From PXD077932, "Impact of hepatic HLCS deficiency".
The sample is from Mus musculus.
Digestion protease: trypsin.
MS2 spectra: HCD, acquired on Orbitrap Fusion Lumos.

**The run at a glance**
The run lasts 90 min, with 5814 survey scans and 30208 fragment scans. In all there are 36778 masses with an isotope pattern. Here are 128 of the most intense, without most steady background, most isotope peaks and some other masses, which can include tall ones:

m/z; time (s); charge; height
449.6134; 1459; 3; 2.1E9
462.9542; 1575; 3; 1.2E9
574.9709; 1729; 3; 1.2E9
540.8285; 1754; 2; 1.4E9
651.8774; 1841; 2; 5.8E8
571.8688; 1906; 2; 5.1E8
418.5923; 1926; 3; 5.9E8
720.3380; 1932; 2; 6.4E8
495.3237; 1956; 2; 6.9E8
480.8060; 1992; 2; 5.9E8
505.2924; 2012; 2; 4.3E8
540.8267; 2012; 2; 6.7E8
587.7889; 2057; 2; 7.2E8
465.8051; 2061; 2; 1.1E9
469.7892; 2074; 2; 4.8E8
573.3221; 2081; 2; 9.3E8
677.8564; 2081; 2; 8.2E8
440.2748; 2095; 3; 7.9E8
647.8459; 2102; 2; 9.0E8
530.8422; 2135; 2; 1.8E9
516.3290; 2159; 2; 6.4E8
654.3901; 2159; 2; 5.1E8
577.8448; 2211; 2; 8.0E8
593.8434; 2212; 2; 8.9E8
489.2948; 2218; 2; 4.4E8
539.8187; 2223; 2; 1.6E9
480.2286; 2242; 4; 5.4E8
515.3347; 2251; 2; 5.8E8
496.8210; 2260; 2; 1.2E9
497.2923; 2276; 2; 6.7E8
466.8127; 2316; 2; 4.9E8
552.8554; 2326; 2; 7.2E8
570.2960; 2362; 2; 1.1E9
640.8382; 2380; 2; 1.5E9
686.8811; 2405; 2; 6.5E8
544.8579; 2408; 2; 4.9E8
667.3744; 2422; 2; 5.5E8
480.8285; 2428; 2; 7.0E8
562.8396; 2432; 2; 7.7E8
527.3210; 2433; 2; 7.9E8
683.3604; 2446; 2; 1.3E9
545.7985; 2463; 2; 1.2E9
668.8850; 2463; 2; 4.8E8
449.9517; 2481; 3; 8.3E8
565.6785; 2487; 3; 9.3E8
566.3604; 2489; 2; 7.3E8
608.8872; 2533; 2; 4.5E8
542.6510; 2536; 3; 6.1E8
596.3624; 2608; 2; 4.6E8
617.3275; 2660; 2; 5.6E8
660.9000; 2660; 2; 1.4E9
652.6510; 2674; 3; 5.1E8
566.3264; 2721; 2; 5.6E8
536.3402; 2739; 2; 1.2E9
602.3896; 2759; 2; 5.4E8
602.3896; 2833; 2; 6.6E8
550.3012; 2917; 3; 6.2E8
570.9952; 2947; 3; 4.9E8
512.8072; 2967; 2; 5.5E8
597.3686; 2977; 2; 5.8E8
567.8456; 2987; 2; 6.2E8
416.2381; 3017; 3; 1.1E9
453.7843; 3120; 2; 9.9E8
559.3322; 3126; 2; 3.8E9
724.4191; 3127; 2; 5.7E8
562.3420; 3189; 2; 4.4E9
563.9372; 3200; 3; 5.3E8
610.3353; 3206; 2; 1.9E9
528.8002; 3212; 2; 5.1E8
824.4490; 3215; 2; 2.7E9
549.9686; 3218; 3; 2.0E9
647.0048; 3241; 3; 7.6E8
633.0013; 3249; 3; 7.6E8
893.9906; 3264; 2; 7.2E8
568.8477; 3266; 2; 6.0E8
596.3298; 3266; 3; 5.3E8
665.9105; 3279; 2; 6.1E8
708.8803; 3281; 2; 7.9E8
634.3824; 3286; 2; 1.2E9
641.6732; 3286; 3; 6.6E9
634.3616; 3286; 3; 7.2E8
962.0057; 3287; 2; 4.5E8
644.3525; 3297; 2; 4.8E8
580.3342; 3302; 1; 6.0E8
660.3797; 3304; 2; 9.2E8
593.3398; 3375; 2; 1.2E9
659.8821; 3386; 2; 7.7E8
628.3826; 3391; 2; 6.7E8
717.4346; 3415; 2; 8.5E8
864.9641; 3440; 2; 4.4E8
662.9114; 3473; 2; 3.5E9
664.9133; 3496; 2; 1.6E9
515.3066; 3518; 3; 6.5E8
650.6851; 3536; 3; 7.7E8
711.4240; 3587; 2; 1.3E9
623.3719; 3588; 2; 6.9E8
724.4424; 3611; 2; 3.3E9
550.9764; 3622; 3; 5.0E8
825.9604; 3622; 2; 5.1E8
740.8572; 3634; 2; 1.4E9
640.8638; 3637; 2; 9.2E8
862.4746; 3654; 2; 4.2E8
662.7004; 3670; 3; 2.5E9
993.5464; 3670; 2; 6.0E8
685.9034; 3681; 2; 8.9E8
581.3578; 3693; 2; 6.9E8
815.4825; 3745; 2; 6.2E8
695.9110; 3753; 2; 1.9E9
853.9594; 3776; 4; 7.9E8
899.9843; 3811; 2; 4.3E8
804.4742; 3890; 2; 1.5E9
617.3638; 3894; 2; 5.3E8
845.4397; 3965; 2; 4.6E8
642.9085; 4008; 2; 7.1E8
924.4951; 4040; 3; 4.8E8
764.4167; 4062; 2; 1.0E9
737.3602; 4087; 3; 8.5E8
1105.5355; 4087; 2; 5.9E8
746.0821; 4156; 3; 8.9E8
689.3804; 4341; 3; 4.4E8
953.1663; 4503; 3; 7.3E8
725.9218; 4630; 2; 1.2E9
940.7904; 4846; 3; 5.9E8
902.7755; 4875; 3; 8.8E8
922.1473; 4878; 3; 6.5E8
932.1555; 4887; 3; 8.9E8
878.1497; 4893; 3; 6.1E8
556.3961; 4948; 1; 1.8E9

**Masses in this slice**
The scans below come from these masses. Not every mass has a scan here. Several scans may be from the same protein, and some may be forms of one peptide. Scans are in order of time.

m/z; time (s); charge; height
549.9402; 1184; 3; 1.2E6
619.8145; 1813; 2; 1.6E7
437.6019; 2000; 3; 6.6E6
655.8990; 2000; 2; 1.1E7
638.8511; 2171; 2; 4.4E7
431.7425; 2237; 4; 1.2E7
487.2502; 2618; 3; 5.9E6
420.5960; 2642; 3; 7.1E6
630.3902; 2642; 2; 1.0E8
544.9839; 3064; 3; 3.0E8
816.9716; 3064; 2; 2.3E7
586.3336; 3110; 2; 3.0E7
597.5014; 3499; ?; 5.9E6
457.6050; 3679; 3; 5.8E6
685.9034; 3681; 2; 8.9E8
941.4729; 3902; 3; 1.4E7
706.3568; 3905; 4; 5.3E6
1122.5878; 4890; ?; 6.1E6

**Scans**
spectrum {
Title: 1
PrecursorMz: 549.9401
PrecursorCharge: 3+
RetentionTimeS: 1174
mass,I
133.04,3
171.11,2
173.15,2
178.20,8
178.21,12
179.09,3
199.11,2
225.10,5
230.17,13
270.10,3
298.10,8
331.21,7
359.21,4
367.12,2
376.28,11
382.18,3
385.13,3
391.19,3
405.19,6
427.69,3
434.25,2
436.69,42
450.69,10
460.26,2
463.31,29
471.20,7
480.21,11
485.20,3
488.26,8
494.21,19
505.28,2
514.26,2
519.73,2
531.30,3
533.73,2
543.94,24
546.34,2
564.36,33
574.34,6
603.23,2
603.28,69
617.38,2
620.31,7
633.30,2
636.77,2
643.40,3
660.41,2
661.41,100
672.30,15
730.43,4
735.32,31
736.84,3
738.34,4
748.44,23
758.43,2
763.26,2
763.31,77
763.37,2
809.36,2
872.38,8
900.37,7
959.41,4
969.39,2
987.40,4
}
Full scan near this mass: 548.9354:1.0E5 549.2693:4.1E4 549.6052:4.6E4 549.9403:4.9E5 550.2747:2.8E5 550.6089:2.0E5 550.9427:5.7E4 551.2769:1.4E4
Top hit: (tmt)-EEDC(cam)HSPTSK(tmt), probability 99%
From: Eukaryotic translation initiation factor 4B (Eif4b, Q8BGD9)
Annotated peaks: 133.04 -> Imm-C(cam); 171.11 -> int. PT-CO; 199.11 -> int. PT; 225.10 -> int. HS; 230.17 -> whole tag; 270.10 -> int. C(cam)H-CO; 298.10 -> int. C(cam)H; 331.21 -> y4++; 359.21 -> b1; 367.12 -> int. C(cam)HS-H2O; 376.28 -> y1; 385.13 -> int. C(cam)HS; 434.25 -> y6-H2O++; 450.69 -> b5++; 460.26 -> a2; 463.31 -> y2; 485.20 -> b6-H2O++; 488.26 -> b2; 494.21 -> b6++; 514.26 -> y7-H2O++; 533.73 -> b7-H2O++; 543.94 -> precursor-H2O+++; 546.34 -> y3-H2O; 564.36 -> y3; 603.28 -> b3; 636.77 -> b9++; 643.40 -> y4-H2O; 661.41 -> y4; 730.43 -> y5-H2O; 735.32 -> a4; 748.44 -> y5; 763.31 -> b4; 872.38 -> a5; 900.37 -> b5; 959.41 -> a6; 969.39 -> b6-H2O; 987.40 -> b6

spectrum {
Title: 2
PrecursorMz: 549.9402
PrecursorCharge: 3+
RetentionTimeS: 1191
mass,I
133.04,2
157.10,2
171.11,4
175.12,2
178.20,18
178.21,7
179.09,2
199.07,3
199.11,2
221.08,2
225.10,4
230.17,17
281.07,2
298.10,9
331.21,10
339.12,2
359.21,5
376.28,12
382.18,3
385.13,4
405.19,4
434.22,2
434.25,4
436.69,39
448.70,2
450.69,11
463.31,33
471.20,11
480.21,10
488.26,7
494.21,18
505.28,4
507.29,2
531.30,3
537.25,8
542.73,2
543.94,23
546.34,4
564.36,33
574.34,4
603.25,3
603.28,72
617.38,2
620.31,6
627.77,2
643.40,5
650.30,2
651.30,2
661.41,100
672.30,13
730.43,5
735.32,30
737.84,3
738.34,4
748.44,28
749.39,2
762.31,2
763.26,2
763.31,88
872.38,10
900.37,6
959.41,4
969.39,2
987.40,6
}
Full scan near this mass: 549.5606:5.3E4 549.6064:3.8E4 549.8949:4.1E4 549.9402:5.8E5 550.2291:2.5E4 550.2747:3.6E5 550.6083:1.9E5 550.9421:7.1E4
The same precursor as scan 1 and at about the same time. Recurring here: scan 1's b6, b6++, y1, y2, y3, y4, y4++ and y5.
Top hit: (tmt)-EEDC(cam)HSPTSK(tmt), probability 99%
From: Eukaryotic translation initiation factor 4B (Eif4b, Q8BGD9)
Annotated peaks: 133.04 -> Imm-C(cam); 171.11 -> int. PT-CO; 199.11 -> int. PT; 225.10 -> int. HS; 230.17 -> whole tag; 298.10 -> int. C(cam)H; 331.21 -> y4++; 359.21 -> b1; 376.28 -> y1; 385.13 -> int. C(cam)HS; 434.25 -> y6-H2O++; 450.69 -> b5++; 463.31 -> y2; 488.26 -> b2; 494.21 -> b6++; 542.73 -> b7++; 543.94 -> precursor-H2O+++; 546.34 -> y3-H2O; 564.36 -> y3; 603.28 -> b3; 627.77 -> b9-H2O++; 643.40 -> y4-H2O; 661.41 -> y4; 730.43 -> y5-H2O; 735.32 -> a4; 748.44 -> y5; 763.31 -> b4; 872.38 -> a5; 900.37 -> b5; 959.41 -> a6; 969.39 -> b6-H2O; 987.40 -> b6

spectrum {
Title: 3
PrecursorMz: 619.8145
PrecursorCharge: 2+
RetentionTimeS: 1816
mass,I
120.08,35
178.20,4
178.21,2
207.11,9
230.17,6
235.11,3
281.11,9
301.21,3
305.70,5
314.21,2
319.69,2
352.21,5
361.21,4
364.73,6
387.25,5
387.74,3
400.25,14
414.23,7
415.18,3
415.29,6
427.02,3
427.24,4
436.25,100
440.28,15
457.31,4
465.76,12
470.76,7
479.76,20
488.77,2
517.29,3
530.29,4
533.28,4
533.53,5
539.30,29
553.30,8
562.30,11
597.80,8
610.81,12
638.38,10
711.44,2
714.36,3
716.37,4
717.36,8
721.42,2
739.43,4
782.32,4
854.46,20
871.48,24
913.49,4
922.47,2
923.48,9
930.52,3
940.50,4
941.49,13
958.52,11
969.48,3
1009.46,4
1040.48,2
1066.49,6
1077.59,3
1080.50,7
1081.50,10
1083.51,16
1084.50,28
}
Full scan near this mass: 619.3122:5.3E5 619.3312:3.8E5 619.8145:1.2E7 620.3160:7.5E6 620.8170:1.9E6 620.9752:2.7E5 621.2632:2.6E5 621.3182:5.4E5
Top hit: (tmt)-ARPTTDSFD, probability 95%
From: Eukaryotic translation initiation factor 4B (Eif4b, Q8BGD9)
Annotated peaks: 120.08 -> Imm-F; 207.11 -> int. SF-CO; 230.17 -> whole tag; 235.11 -> int. SF; 281.11 -> y2; 301.21 -> b1; 319.69 -> b4-NH3++; 415.18 -> int. PTTD; 427.24 -> b6-H2O++; 436.25 -> b6++; 440.28 -> b2-NH3; 457.31 -> b2; 470.76 -> b7-H2O++; 479.76 -> b7++; 553.30 -> b8++; 610.81 -> precursor-H2O++; 638.38 -> b4-NH3; 739.43 -> b5-NH3; 782.32 -> y7; 854.46 -> b6-NH3; 871.48 -> b6; 930.52 -> a7; 940.50 -> b7-H2O; 941.49 -> b7-NH3; 958.52 -> b7

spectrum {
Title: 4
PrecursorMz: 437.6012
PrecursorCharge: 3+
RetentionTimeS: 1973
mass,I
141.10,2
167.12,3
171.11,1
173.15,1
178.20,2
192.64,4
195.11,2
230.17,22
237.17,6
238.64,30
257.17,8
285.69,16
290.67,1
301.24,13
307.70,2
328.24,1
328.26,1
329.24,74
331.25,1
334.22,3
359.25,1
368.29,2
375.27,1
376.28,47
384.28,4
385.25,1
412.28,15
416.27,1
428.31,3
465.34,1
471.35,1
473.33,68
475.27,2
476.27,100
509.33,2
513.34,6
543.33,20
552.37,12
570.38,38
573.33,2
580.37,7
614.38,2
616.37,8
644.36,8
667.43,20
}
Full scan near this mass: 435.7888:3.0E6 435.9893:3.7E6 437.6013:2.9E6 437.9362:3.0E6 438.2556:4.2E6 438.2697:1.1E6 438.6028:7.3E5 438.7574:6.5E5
Top hit: (tmt)-VM(ox)PAPPPK(tmt), probability 99%
From: Eukaryotic translation initiation factor 4B (Eif4b, Q8BGD9)
Annotated peaks: 167.12 -> int. PP-CO; 195.11 -> int. PP; 230.17 -> whole tag; 237.17 -> y2++; 285.69 -> y3++; 301.24 -> a1; 329.24 -> b1; 334.22 -> y4++; 359.25 -> y1-NH3; 376.28 -> y1; 412.28 -> b2-CH4SO; 416.27 -> precursor-CH4SO+++; 473.33 -> y2; 476.27 -> b2; 509.33 -> b3-CH4SO; 552.37 -> y3-H2O; 570.38 -> y3; 573.33 -> b3; 580.37 -> b4-CH4SO; 616.37 -> a4; 644.36 -> b4; 667.43 -> y4

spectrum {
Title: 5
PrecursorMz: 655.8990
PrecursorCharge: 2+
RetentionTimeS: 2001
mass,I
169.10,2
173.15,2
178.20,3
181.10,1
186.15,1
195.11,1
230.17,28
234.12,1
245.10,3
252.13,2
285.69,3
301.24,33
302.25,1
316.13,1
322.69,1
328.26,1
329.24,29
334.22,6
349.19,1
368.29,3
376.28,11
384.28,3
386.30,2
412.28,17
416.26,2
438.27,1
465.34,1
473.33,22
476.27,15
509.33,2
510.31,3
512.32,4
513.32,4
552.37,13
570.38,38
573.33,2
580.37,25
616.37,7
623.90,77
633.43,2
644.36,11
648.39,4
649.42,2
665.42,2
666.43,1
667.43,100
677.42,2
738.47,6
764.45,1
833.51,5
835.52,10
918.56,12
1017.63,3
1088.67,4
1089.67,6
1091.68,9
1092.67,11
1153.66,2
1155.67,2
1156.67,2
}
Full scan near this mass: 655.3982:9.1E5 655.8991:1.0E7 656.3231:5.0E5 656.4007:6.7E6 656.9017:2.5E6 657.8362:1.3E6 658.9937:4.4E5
The same neutral mass as scan 4, in a different charge state and at about the same time. Shared peaks include scan 4's b2, b3, b4, y1, y2, y3, y4 and y4++.
Top hit: (tmt)-VM(ox)PAPPPK(tmt), probability 99%
From: Eukaryotic translation initiation factor 4B (Eif4b, Q8BGD9)
Annotated peaks: 169.10 -> int. PA; 195.11 -> int. PP; 230.17 -> whole tag; 245.10 -> int. M(ox)P; 301.24 -> a1; 316.13 -> int. M(ox)PA; 329.24 -> b1; 334.22 -> y4++; 376.28 -> y1; 412.28 -> b2-CH4SO; 473.33 -> y2; 476.27 -> b2; 509.33 -> b3-CH4SO; 552.37 -> y3-H2O; 570.38 -> y3; 573.33 -> b3; 580.37 -> b4-CH4SO; 616.37 -> a4; 623.90 -> precursor-CH4SO++; 644.36 -> b4; 649.42 -> y4-H2O; 667.43 -> y4; 677.42 -> b5-CH4SO; 738.47 -> y5; 835.52 -> y6; 918.56 -> y7-CH4SO

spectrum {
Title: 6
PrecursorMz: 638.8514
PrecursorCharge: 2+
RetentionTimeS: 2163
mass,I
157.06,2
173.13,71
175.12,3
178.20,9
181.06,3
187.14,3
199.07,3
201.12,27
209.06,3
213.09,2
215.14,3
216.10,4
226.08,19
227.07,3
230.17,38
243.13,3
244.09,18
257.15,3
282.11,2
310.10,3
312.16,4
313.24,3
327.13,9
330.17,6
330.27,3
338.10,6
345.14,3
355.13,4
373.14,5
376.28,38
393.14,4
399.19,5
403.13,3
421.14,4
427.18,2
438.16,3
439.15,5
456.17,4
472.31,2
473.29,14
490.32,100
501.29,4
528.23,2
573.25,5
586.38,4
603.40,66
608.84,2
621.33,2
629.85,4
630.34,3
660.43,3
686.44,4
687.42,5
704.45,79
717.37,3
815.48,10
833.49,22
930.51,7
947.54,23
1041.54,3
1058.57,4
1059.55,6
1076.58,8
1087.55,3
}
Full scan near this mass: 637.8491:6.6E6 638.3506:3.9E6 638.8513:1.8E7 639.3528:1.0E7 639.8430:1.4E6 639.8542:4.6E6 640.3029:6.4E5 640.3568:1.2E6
Top hit: SLENETLNK(tmt), probability 99%
From: Eukaryotic translation initiation factor 4B (Eif4b, Q8BGD9)
Annotated peaks: 173.13 -> a2; 187.14 -> int. TL-CO; 201.12 -> b2; 215.14 -> int. TL; 216.10 -> int. EN-CO; 226.08 -> int. EN-H2O; 230.17 -> whole tag; 243.13 -> int. LE; 244.09 -> int. EN; 312.16 -> b3-H2O; 327.13 -> int. NET-H2O; 330.17 -> b3; 345.14 -> int. NET; 355.13 -> int. ENE-H2O; 373.14 -> int. ENE; 376.28 -> y1; 427.18 -> b4-NH3; 472.31 -> y2-H2O; 473.29 -> y2-NH3; 490.32 -> y2; 573.25 -> b5; 586.38 -> y3-NH3; 603.40 -> y3; 629.85 -> precursor-H2O++; 630.34 -> precursor-NH3++; 686.44 -> y4-H2O; 687.42 -> y4-NH3; 704.45 -> y4; 815.48 -> y5-H2O; 833.49 -> y5; 930.51 -> y6-NH3; 947.54 -> y6; 1058.57 -> y7-H2O; 1059.55 -> y7-NH3; 1076.58 -> y7

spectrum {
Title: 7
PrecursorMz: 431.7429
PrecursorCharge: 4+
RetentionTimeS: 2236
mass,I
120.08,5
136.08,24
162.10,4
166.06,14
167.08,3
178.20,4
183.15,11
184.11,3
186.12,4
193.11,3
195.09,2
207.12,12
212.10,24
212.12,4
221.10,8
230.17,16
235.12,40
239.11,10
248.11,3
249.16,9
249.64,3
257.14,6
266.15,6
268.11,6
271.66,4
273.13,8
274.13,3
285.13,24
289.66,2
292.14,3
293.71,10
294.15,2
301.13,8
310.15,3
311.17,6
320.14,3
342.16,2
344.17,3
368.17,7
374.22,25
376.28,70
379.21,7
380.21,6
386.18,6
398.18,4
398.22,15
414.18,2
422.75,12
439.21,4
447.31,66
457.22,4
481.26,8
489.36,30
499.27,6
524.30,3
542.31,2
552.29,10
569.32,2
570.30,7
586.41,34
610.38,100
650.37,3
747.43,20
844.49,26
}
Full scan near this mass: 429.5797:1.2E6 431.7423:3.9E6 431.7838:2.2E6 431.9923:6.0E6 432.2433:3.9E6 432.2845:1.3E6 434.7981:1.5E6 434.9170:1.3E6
Top hit: LFHTAPNVPHYAK(tmt), probability 99%
From: Methionine aminopeptidase 1 (Metap1, Q8BP48)
Annotated peaks: 120.08 -> Imm-F; 136.08 -> Imm-Y; 184.11 -> int. PN-CO; 207.12 -> int. PH-CO; 212.10 -> int. PN; 221.10 -> int. HT-H2O; 230.17 -> whole tag; 235.12 -> int. PH; 239.11 -> int. HT; 257.14 -> int. FH-CO; 273.13 -> int. HY-CO; 285.13 -> int. FH; 292.14 -> int. HTA-H2O; 301.13 -> int. HY; 310.15 -> int. HTA; 311.17 -> int. PNV; 368.17 -> int. FHT-H2O; 374.22 -> y4++; 376.28 -> y1; 380.21 -> b3-H2O; 386.18 -> int. FHT; 398.18 -> int. PHY; 398.22 -> b3; 422.75 -> y5++; 447.31 -> y2; 457.22 -> int. FHTA; 481.26 -> b4-H2O; 499.27 -> b4; 542.31 -> a5; 552.29 -> b5-H2O; 569.32 -> y8-NH3++; 570.30 -> b5; 610.38 -> y3; 747.43 -> y4; 844.49 -> y5

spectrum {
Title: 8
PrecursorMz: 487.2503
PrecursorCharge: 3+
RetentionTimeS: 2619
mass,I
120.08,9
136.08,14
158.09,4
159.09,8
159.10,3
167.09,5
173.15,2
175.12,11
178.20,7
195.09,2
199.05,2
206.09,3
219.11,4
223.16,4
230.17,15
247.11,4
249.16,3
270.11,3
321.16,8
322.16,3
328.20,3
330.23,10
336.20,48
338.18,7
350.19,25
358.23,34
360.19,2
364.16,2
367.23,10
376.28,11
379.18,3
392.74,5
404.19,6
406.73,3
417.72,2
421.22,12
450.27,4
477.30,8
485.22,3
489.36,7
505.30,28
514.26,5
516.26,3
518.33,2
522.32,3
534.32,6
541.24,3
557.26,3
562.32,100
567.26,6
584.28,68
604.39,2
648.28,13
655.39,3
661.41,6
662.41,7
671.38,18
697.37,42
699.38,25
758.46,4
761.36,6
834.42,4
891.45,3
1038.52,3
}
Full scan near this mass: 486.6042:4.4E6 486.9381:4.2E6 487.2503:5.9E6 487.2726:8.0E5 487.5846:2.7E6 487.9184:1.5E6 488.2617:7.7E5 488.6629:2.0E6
Top hit: (tmt)-QFGHIYM(ox)YR, probability 99%
From: Urocanate hydratase (Uroc1, Q8VC12)
Annotated peaks: 120.08 -> Imm-F; 136.08 -> Imm-Y; 158.09 -> y1-NH3; 167.09 -> int. GH-CO; 175.12 -> y1; 195.09 -> int. GH; 230.17 -> whole tag; 321.16 -> y2-NH3; 330.23 -> a1; 338.18 -> y2; 350.19 -> b4++; 358.23 -> b1; 406.73 -> b5++; 421.22 -> y3-CH4SO; 477.30 -> a2; 485.22 -> y3; 505.30 -> b2; 534.32 -> a3; 562.32 -> b3; 584.28 -> y4-CH4SO; 648.28 -> y4; 671.38 -> a4; 697.37 -> y5-CH4SO; 699.38 -> b4; 761.36 -> y5; 834.42 -> y6-CH4SO; 891.45 -> y7-CH4SO; 1038.52 -> y8-CH4SO

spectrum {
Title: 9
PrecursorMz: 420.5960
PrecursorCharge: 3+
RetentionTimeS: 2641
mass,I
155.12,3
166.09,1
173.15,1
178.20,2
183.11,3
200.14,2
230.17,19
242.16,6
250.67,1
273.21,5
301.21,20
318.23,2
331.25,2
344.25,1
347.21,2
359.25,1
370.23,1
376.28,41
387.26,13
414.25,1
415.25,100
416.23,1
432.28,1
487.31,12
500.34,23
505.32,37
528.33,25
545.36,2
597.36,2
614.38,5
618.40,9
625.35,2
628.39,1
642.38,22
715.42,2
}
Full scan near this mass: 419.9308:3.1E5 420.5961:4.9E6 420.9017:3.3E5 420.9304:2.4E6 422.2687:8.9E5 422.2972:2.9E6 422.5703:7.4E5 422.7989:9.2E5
Top hit: (tmt)-ANINIEK(tmt), probability 99%
From: Ras-related protein Rab-10 (Rab10, P61027)
Annotated peaks: 230.17 -> whole tag; 273.21 -> a1; 301.21 -> b1; 359.25 -> y1-NH3; 376.28 -> y1; 387.26 -> a2; 415.25 -> b2; 487.31 -> y2-H2O; 500.34 -> a3; 505.32 -> y2; 528.33 -> b3; 614.38 -> a4; 618.40 -> y3; 625.35 -> b4-NH3; 642.38 -> b4; 715.42 -> y4-NH3

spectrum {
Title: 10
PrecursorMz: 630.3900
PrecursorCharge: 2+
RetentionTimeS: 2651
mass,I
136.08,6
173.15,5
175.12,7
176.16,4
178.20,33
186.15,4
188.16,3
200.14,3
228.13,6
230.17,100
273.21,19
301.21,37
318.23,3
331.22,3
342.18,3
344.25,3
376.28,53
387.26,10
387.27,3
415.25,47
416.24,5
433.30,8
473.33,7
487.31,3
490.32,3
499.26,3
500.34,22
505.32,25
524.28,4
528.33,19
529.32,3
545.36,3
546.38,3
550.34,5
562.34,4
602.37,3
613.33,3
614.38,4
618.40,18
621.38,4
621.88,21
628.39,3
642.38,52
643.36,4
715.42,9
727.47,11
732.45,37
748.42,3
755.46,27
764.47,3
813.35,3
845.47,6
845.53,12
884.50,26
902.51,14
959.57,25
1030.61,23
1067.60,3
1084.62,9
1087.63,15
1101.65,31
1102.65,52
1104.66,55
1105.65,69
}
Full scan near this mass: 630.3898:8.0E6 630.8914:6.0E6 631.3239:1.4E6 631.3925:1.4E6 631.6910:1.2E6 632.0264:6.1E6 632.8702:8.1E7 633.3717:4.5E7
The same neutral mass as scan 9, in a different charge state and at about the same time. Shared peaks include that scan's b1, b2, b3, b4, y1, y2 and y3.
Top hit: (tmt)-ANINIEK(tmt), probability 99%
From: Ras-related protein Rab-10 (Rab10, P61027)
Annotated peaks: 200.14 -> int. NI-CO; 228.13 -> int. NI; 230.17 -> whole tag; 273.21 -> a1; 301.21 -> b1; 342.18 -> int. NIN; 376.28 -> y1; 387.26 -> a2; 415.25 -> b2; 487.31 -> y2-H2O; 500.34 -> a3; 505.32 -> y2; 528.33 -> b3; 614.38 -> a4; 618.40 -> y3; 621.38 -> precursor-H2O++; 621.88 -> precursor-NH3++; 642.38 -> b4; 715.42 -> y4-NH3; 727.47 -> a5; 732.45 -> y4; 755.46 -> b5; 845.53 -> y5; 884.50 -> b6; 959.57 -> y6

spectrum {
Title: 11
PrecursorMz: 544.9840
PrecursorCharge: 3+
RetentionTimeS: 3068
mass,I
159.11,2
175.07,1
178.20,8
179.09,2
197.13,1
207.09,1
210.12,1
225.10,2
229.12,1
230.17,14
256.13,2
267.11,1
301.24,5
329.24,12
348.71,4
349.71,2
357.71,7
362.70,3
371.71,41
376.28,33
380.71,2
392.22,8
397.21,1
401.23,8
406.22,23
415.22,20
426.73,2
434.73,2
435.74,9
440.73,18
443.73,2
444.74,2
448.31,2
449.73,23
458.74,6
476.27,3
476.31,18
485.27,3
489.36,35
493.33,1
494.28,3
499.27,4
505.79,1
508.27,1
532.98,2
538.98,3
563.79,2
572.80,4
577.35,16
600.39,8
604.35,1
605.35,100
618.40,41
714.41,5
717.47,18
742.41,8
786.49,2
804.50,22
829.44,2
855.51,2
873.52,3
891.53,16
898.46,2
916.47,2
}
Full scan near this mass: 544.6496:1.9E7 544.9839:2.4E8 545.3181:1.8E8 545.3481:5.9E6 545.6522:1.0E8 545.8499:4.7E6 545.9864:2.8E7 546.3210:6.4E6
Top hit: (tmt)-VFEHSSVELK(tmt), probability 99%
From: S-formylglutathione hydrolase (Esd, Q9R0P3)
Annotated peaks: 175.07 -> int. SS; 207.09 -> int. HS-H2O; 225.10 -> int. HS; 229.12 -> int. VE; 230.17 -> whole tag; 267.11 -> int. EH; 301.24 -> a1; 329.24 -> b1; 362.70 -> b4-H2O++; 371.71 -> b4++; 376.28 -> y1; 406.22 -> b5-H2O++; 415.22 -> b5++; 448.31 -> a2; 449.73 -> b6-H2O++; 458.74 -> b6++; 476.31 -> b2; 489.36 -> y2; 499.27 -> b7-H2O++; 505.79 -> y7-H2O++; 508.27 -> b7++; 538.98 -> precursor-H2O+++; 563.79 -> b8-H2O++; 572.80 -> b8++; 577.35 -> a3; 600.39 -> y3-H2O; 605.35 -> b3; 618.40 -> y3; 714.41 -> a4; 717.47 -> y4; 742.41 -> b4; 786.49 -> y5-H2O; 804.50 -> y5; 829.44 -> b5; 873.52 -> y6-H2O; 891.53 -> y6; 898.46 -> b6-H2O; 916.47 -> b6

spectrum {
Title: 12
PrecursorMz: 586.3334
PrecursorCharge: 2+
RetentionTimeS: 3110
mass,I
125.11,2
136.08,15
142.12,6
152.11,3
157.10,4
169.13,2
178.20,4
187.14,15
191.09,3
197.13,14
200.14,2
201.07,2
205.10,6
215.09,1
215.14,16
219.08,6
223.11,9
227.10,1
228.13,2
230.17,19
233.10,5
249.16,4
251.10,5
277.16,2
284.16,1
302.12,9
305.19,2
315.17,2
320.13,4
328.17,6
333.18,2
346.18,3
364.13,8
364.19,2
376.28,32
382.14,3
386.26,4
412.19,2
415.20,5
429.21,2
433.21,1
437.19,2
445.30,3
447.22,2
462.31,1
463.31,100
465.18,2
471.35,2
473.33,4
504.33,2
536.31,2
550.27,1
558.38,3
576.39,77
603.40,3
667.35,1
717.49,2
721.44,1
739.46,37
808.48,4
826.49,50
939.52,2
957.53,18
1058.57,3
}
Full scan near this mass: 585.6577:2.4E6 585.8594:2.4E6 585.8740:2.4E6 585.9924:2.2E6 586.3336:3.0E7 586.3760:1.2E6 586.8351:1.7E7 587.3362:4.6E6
Top hit: LTMSYLSK(tmt), probability 99%
From: Urocanate hydratase (Uroc1, Q8VC12)
Annotated peaks: 136.08 -> Imm-Y; 187.14 -> a2; 191.09 -> int. MS-CO; 197.13 -> b2-H2O; 201.07 -> int. MS-H2O; 205.10 -> int. TM-CO; 215.09 -> int. TM-H2O; 215.14 -> b2; 219.08 -> int. MS; 223.11 -> int. SY-CO; 230.17 -> whole tag; 233.10 -> int. TM; 249.16 -> int. YL-CO; 251.10 -> int. SY; 277.16 -> int. YL; 302.12 -> int. TMS-H2O; 320.13 -> int. TMS; 328.17 -> b3-H2O; 346.18 -> b3; 364.13 -> int. MSY-H2O; 364.19 -> int. SYL; 376.28 -> y1; 382.14 -> int. MSY; 415.20 -> b4-H2O; 433.21 -> b4; 445.30 -> y2-H2O; 463.31 -> y2; 558.38 -> y3-H2O; 576.39 -> y3; 721.44 -> y4-H2O; 739.46 -> y4; 808.48 -> y5-H2O; 826.49 -> y5; 939.52 -> y6-H2O; 957.53 -> y6; 1058.57 -> y7

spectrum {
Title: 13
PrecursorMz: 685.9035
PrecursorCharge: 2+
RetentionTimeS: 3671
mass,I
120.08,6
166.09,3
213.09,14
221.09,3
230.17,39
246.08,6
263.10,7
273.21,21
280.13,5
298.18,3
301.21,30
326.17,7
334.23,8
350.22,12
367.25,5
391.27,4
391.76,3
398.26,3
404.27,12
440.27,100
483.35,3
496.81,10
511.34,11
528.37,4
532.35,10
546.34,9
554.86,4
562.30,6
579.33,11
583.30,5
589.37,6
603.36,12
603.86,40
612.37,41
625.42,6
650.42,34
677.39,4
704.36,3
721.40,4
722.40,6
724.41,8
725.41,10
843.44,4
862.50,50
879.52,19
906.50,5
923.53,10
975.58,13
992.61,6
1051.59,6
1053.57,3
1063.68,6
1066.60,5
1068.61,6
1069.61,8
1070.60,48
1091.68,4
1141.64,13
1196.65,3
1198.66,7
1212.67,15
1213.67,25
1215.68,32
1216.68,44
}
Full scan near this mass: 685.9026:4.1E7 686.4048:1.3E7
Top hit: (tmt)-APIRPDIVNF, probability 99%
From: Large ribosomal subunit protein uL4 (Rpl4, Q9D8E6)
Annotated peaks: 120.08 -> Imm-F; 166.09 -> y1; 213.09 -> int. PD; 230.17 -> whole tag; 263.10 -> y2-NH3; 273.21 -> a1; 280.13 -> y2; 301.21 -> b1; 326.17 -> int. PDI; 367.25 -> int. PIR; 398.26 -> b2; 440.27 -> b6++; 483.35 -> a3; 496.81 -> b7++; 511.34 -> b3; 546.34 -> b8++; 579.33 -> int. PIRPD; 603.36 -> b9++; 650.42 -> b4-NH3; 677.39 -> precursor-NH3++; 704.36 -> y6; 843.44 -> y7-NH3; 862.50 -> b6-NH3; 879.52 -> b6; 975.58 -> b7-NH3; 992.61 -> b7; 1053.57 -> y9-NH3; 1063.68 -> a8; 1070.60 -> y9; 1091.68 -> b8

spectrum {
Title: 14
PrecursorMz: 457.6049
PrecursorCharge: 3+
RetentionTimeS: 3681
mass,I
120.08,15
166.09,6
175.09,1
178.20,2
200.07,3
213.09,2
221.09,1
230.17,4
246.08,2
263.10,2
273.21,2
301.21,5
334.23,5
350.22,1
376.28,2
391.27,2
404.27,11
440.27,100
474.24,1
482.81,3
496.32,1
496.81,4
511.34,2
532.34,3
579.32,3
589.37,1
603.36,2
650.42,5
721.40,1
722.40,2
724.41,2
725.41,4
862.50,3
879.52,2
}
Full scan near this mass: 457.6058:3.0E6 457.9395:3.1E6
The same neutral mass as scan 13, at another charge and at about the same time. Recurring here: scan 13's b1, b3, b6, b6++, b7++, b9++ and y1.
Top hit: (tmt)-APIRPDIVNF, probability 99%
From: Large ribosomal subunit protein uL4 (Rpl4, Q9D8E6)
Annotated peaks: 120.08 -> Imm-F; 166.09 -> y1; 213.09 -> int. PD; 230.17 -> whole tag; 263.10 -> y2-NH3; 273.21 -> a1; 301.21 -> b1; 334.23 -> b4++; 440.27 -> b6++; 496.81 -> b7++; 511.34 -> b3; 579.32 -> int. PIRPD; 603.36 -> b9++; 650.42 -> b4-NH3; 862.50 -> b6-NH3; 879.52 -> b6

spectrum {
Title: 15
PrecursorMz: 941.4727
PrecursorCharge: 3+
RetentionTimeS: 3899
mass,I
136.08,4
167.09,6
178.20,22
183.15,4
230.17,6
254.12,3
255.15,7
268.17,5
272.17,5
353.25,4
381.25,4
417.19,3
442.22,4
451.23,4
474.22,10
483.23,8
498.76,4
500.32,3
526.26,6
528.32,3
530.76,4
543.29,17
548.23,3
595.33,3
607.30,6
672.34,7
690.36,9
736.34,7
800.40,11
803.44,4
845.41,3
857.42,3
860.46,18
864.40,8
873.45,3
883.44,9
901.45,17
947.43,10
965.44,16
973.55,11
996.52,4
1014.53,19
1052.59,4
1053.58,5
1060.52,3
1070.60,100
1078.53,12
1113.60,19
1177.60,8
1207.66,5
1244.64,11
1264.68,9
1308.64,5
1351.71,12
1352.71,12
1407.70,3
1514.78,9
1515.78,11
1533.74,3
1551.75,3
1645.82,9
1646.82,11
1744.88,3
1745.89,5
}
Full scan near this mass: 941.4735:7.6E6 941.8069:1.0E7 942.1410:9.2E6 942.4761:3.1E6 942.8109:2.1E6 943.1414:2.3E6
Top hit: (tmt)-M(ox)TEEQTLVMYSGHPLGLFPSSPR, probability 99%
From: Urocanate hydratase (Uroc1, Q8VC12)
Annotated peaks: 136.08 -> Imm-Y; 230.17 -> whole tag; 255.15 -> y2-NH3; 268.17 -> int. PLG; 272.17 -> y2; 381.25 -> int. PLGL; 526.26 -> y5-NH3; 528.32 -> int. PLGLF; 543.29 -> y5; 595.33 -> y11-H2O++; 607.30 -> b3; 672.34 -> y6-H2O; 690.36 -> y6; 736.34 -> b4; 800.40 -> b5-CH4SO; 803.44 -> y7; 860.46 -> y8; 864.40 -> b5; 901.45 -> b6-CH4SO; 947.43 -> b6-H2O; 965.44 -> b6; 973.55 -> y9; 1014.53 -> b7-CH4SO; 1052.59 -> y10-H2O; 1053.58 -> y10-NH3; 1060.52 -> b7-H2O; 1070.60 -> y10; 1078.53 -> b7; 1113.60 -> b8-CH4SO; 1177.60 -> b8; 1207.66 -> y11; 1244.64 -> b9-CH4SO; 1264.68 -> y12; 1308.64 -> b9; 1351.71 -> y13; 1352.71 -> y13 isotope; 1407.70 -> b10-CH4SO; 1514.78 -> y14; 1515.78 -> y14 isotope; 1551.75 -> b12-CH4SO; 1645.82 -> y15; 1646.82 -> y15 isotope; 1744.88 -> y16; 1745.89 -> y16 isotope

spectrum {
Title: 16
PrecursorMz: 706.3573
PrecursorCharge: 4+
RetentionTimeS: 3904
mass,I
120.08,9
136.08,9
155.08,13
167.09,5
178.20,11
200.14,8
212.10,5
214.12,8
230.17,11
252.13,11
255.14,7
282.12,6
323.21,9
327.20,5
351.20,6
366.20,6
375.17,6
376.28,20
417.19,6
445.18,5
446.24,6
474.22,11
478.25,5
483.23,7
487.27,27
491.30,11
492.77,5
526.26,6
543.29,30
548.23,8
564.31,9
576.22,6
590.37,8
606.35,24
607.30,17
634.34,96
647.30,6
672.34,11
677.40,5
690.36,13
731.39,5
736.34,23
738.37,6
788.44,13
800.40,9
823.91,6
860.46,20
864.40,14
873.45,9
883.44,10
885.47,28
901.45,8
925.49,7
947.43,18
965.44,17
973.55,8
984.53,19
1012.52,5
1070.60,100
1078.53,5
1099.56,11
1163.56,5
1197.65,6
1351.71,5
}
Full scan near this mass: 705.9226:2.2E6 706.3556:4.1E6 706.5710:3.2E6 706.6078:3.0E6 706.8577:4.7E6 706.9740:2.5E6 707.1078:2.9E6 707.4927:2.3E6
Same neutral mass as scan 15, in a different charge state and at about the same time. The peaks in common include that scan's b6, b7, y5, y6, y8, y9, y10 and y13.
Top hit: (tmt)-M(ox)TEEQTLVMYSGHPLGLFPSSPR, probability 99%
From: Urocanate hydratase (Uroc1, Q8VC12)
Annotated peaks: 120.08 -> Imm-F; 136.08 -> Imm-Y; 230.17 -> whole tag; 255.14 -> y2-NH3; 282.12 -> int. SGH; 445.18 -> int. YSGH; 446.24 -> y4; 478.25 -> b2; 526.26 -> y5-NH3; 543.29 -> y5; 607.30 -> b3; 672.34 -> y6-H2O; 690.36 -> y6; 736.34 -> b4; 800.40 -> b5-CH4SO; 860.46 -> y8; 864.40 -> b5; 901.45 -> b6-CH4SO; 947.43 -> b6-H2O; 965.44 -> b6; 973.55 -> y9; 1070.60 -> y10; 1078.53 -> b7; 1099.56 -> y20-H2O++; 1351.71 -> y13
Probable second peptide in the scan: (tmt)-EAGFPPGVVNIVPGYGPTAGAAISSHM(ox)DVDK(tmt)/5 at m/z 706.37, with 376.28 -> y1; 487.27 -> b3; 491.30 -> y2; 590.37 -> y3; 634.34 -> b4; 731.39 -> b5; 885.47 -> b7; 984.53 -> b8; 1163.56 -> y8; 1197.65 -> b10

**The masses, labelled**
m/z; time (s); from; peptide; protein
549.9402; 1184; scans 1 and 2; (tmt)-EEDC(cam)HSPTSK(tmt); Eif4b
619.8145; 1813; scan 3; (tmt)-ARPTTDSFD; Eif4b
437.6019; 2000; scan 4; (tmt)-VM(ox)PAPPPK(tmt); Eif4b
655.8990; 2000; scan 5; (tmt)-VM(ox)PAPPPK(tmt); Eif4b
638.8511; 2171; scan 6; SLENETLNK(tmt); Eif4b
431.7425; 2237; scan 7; LFHTAPNVPHYAK(tmt); Metap1
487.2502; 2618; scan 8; (tmt)-QFGHIYM(ox)YR; Uroc1
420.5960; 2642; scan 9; (tmt)-ANINIEK(tmt); Rab10
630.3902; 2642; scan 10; (tmt)-ANINIEK(tmt); Rab10
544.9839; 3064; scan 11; (tmt)-VFEHSSVELK(tmt); Esd
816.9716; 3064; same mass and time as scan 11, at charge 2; (tmt)-VFEHSSVELK(tmt); Esd
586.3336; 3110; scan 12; LTMSYLSK(tmt); Uroc1
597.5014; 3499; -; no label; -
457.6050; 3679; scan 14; (tmt)-APIRPDIVNF; Rpl4
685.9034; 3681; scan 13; (tmt)-APIRPDIVNF; Rpl4
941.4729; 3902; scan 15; (tmt)-M(ox)TEEQTLVMYSGHPLGLFPSSPR; Uroc1
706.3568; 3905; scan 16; (tmt)-M(ox)TEEQTLVMYSGHPLGLFPSSPR; Uroc1
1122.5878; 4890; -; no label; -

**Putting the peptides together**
- Scans 1, 2, 3, 4, 5 and 6: 4 peptides of Eukaryotic translation initiation factor 4B (Eif4b, Q8BGD9). These scans cover residues 201-209, 445-463 and 473-480 of its 611 residues.
- Scans 8, 12, 15 and 16: 3 peptides of Urocanate hydratase (Uroc1, Q8VC12). These scans cover residues 70-78 and 140-170 of its 676 residues.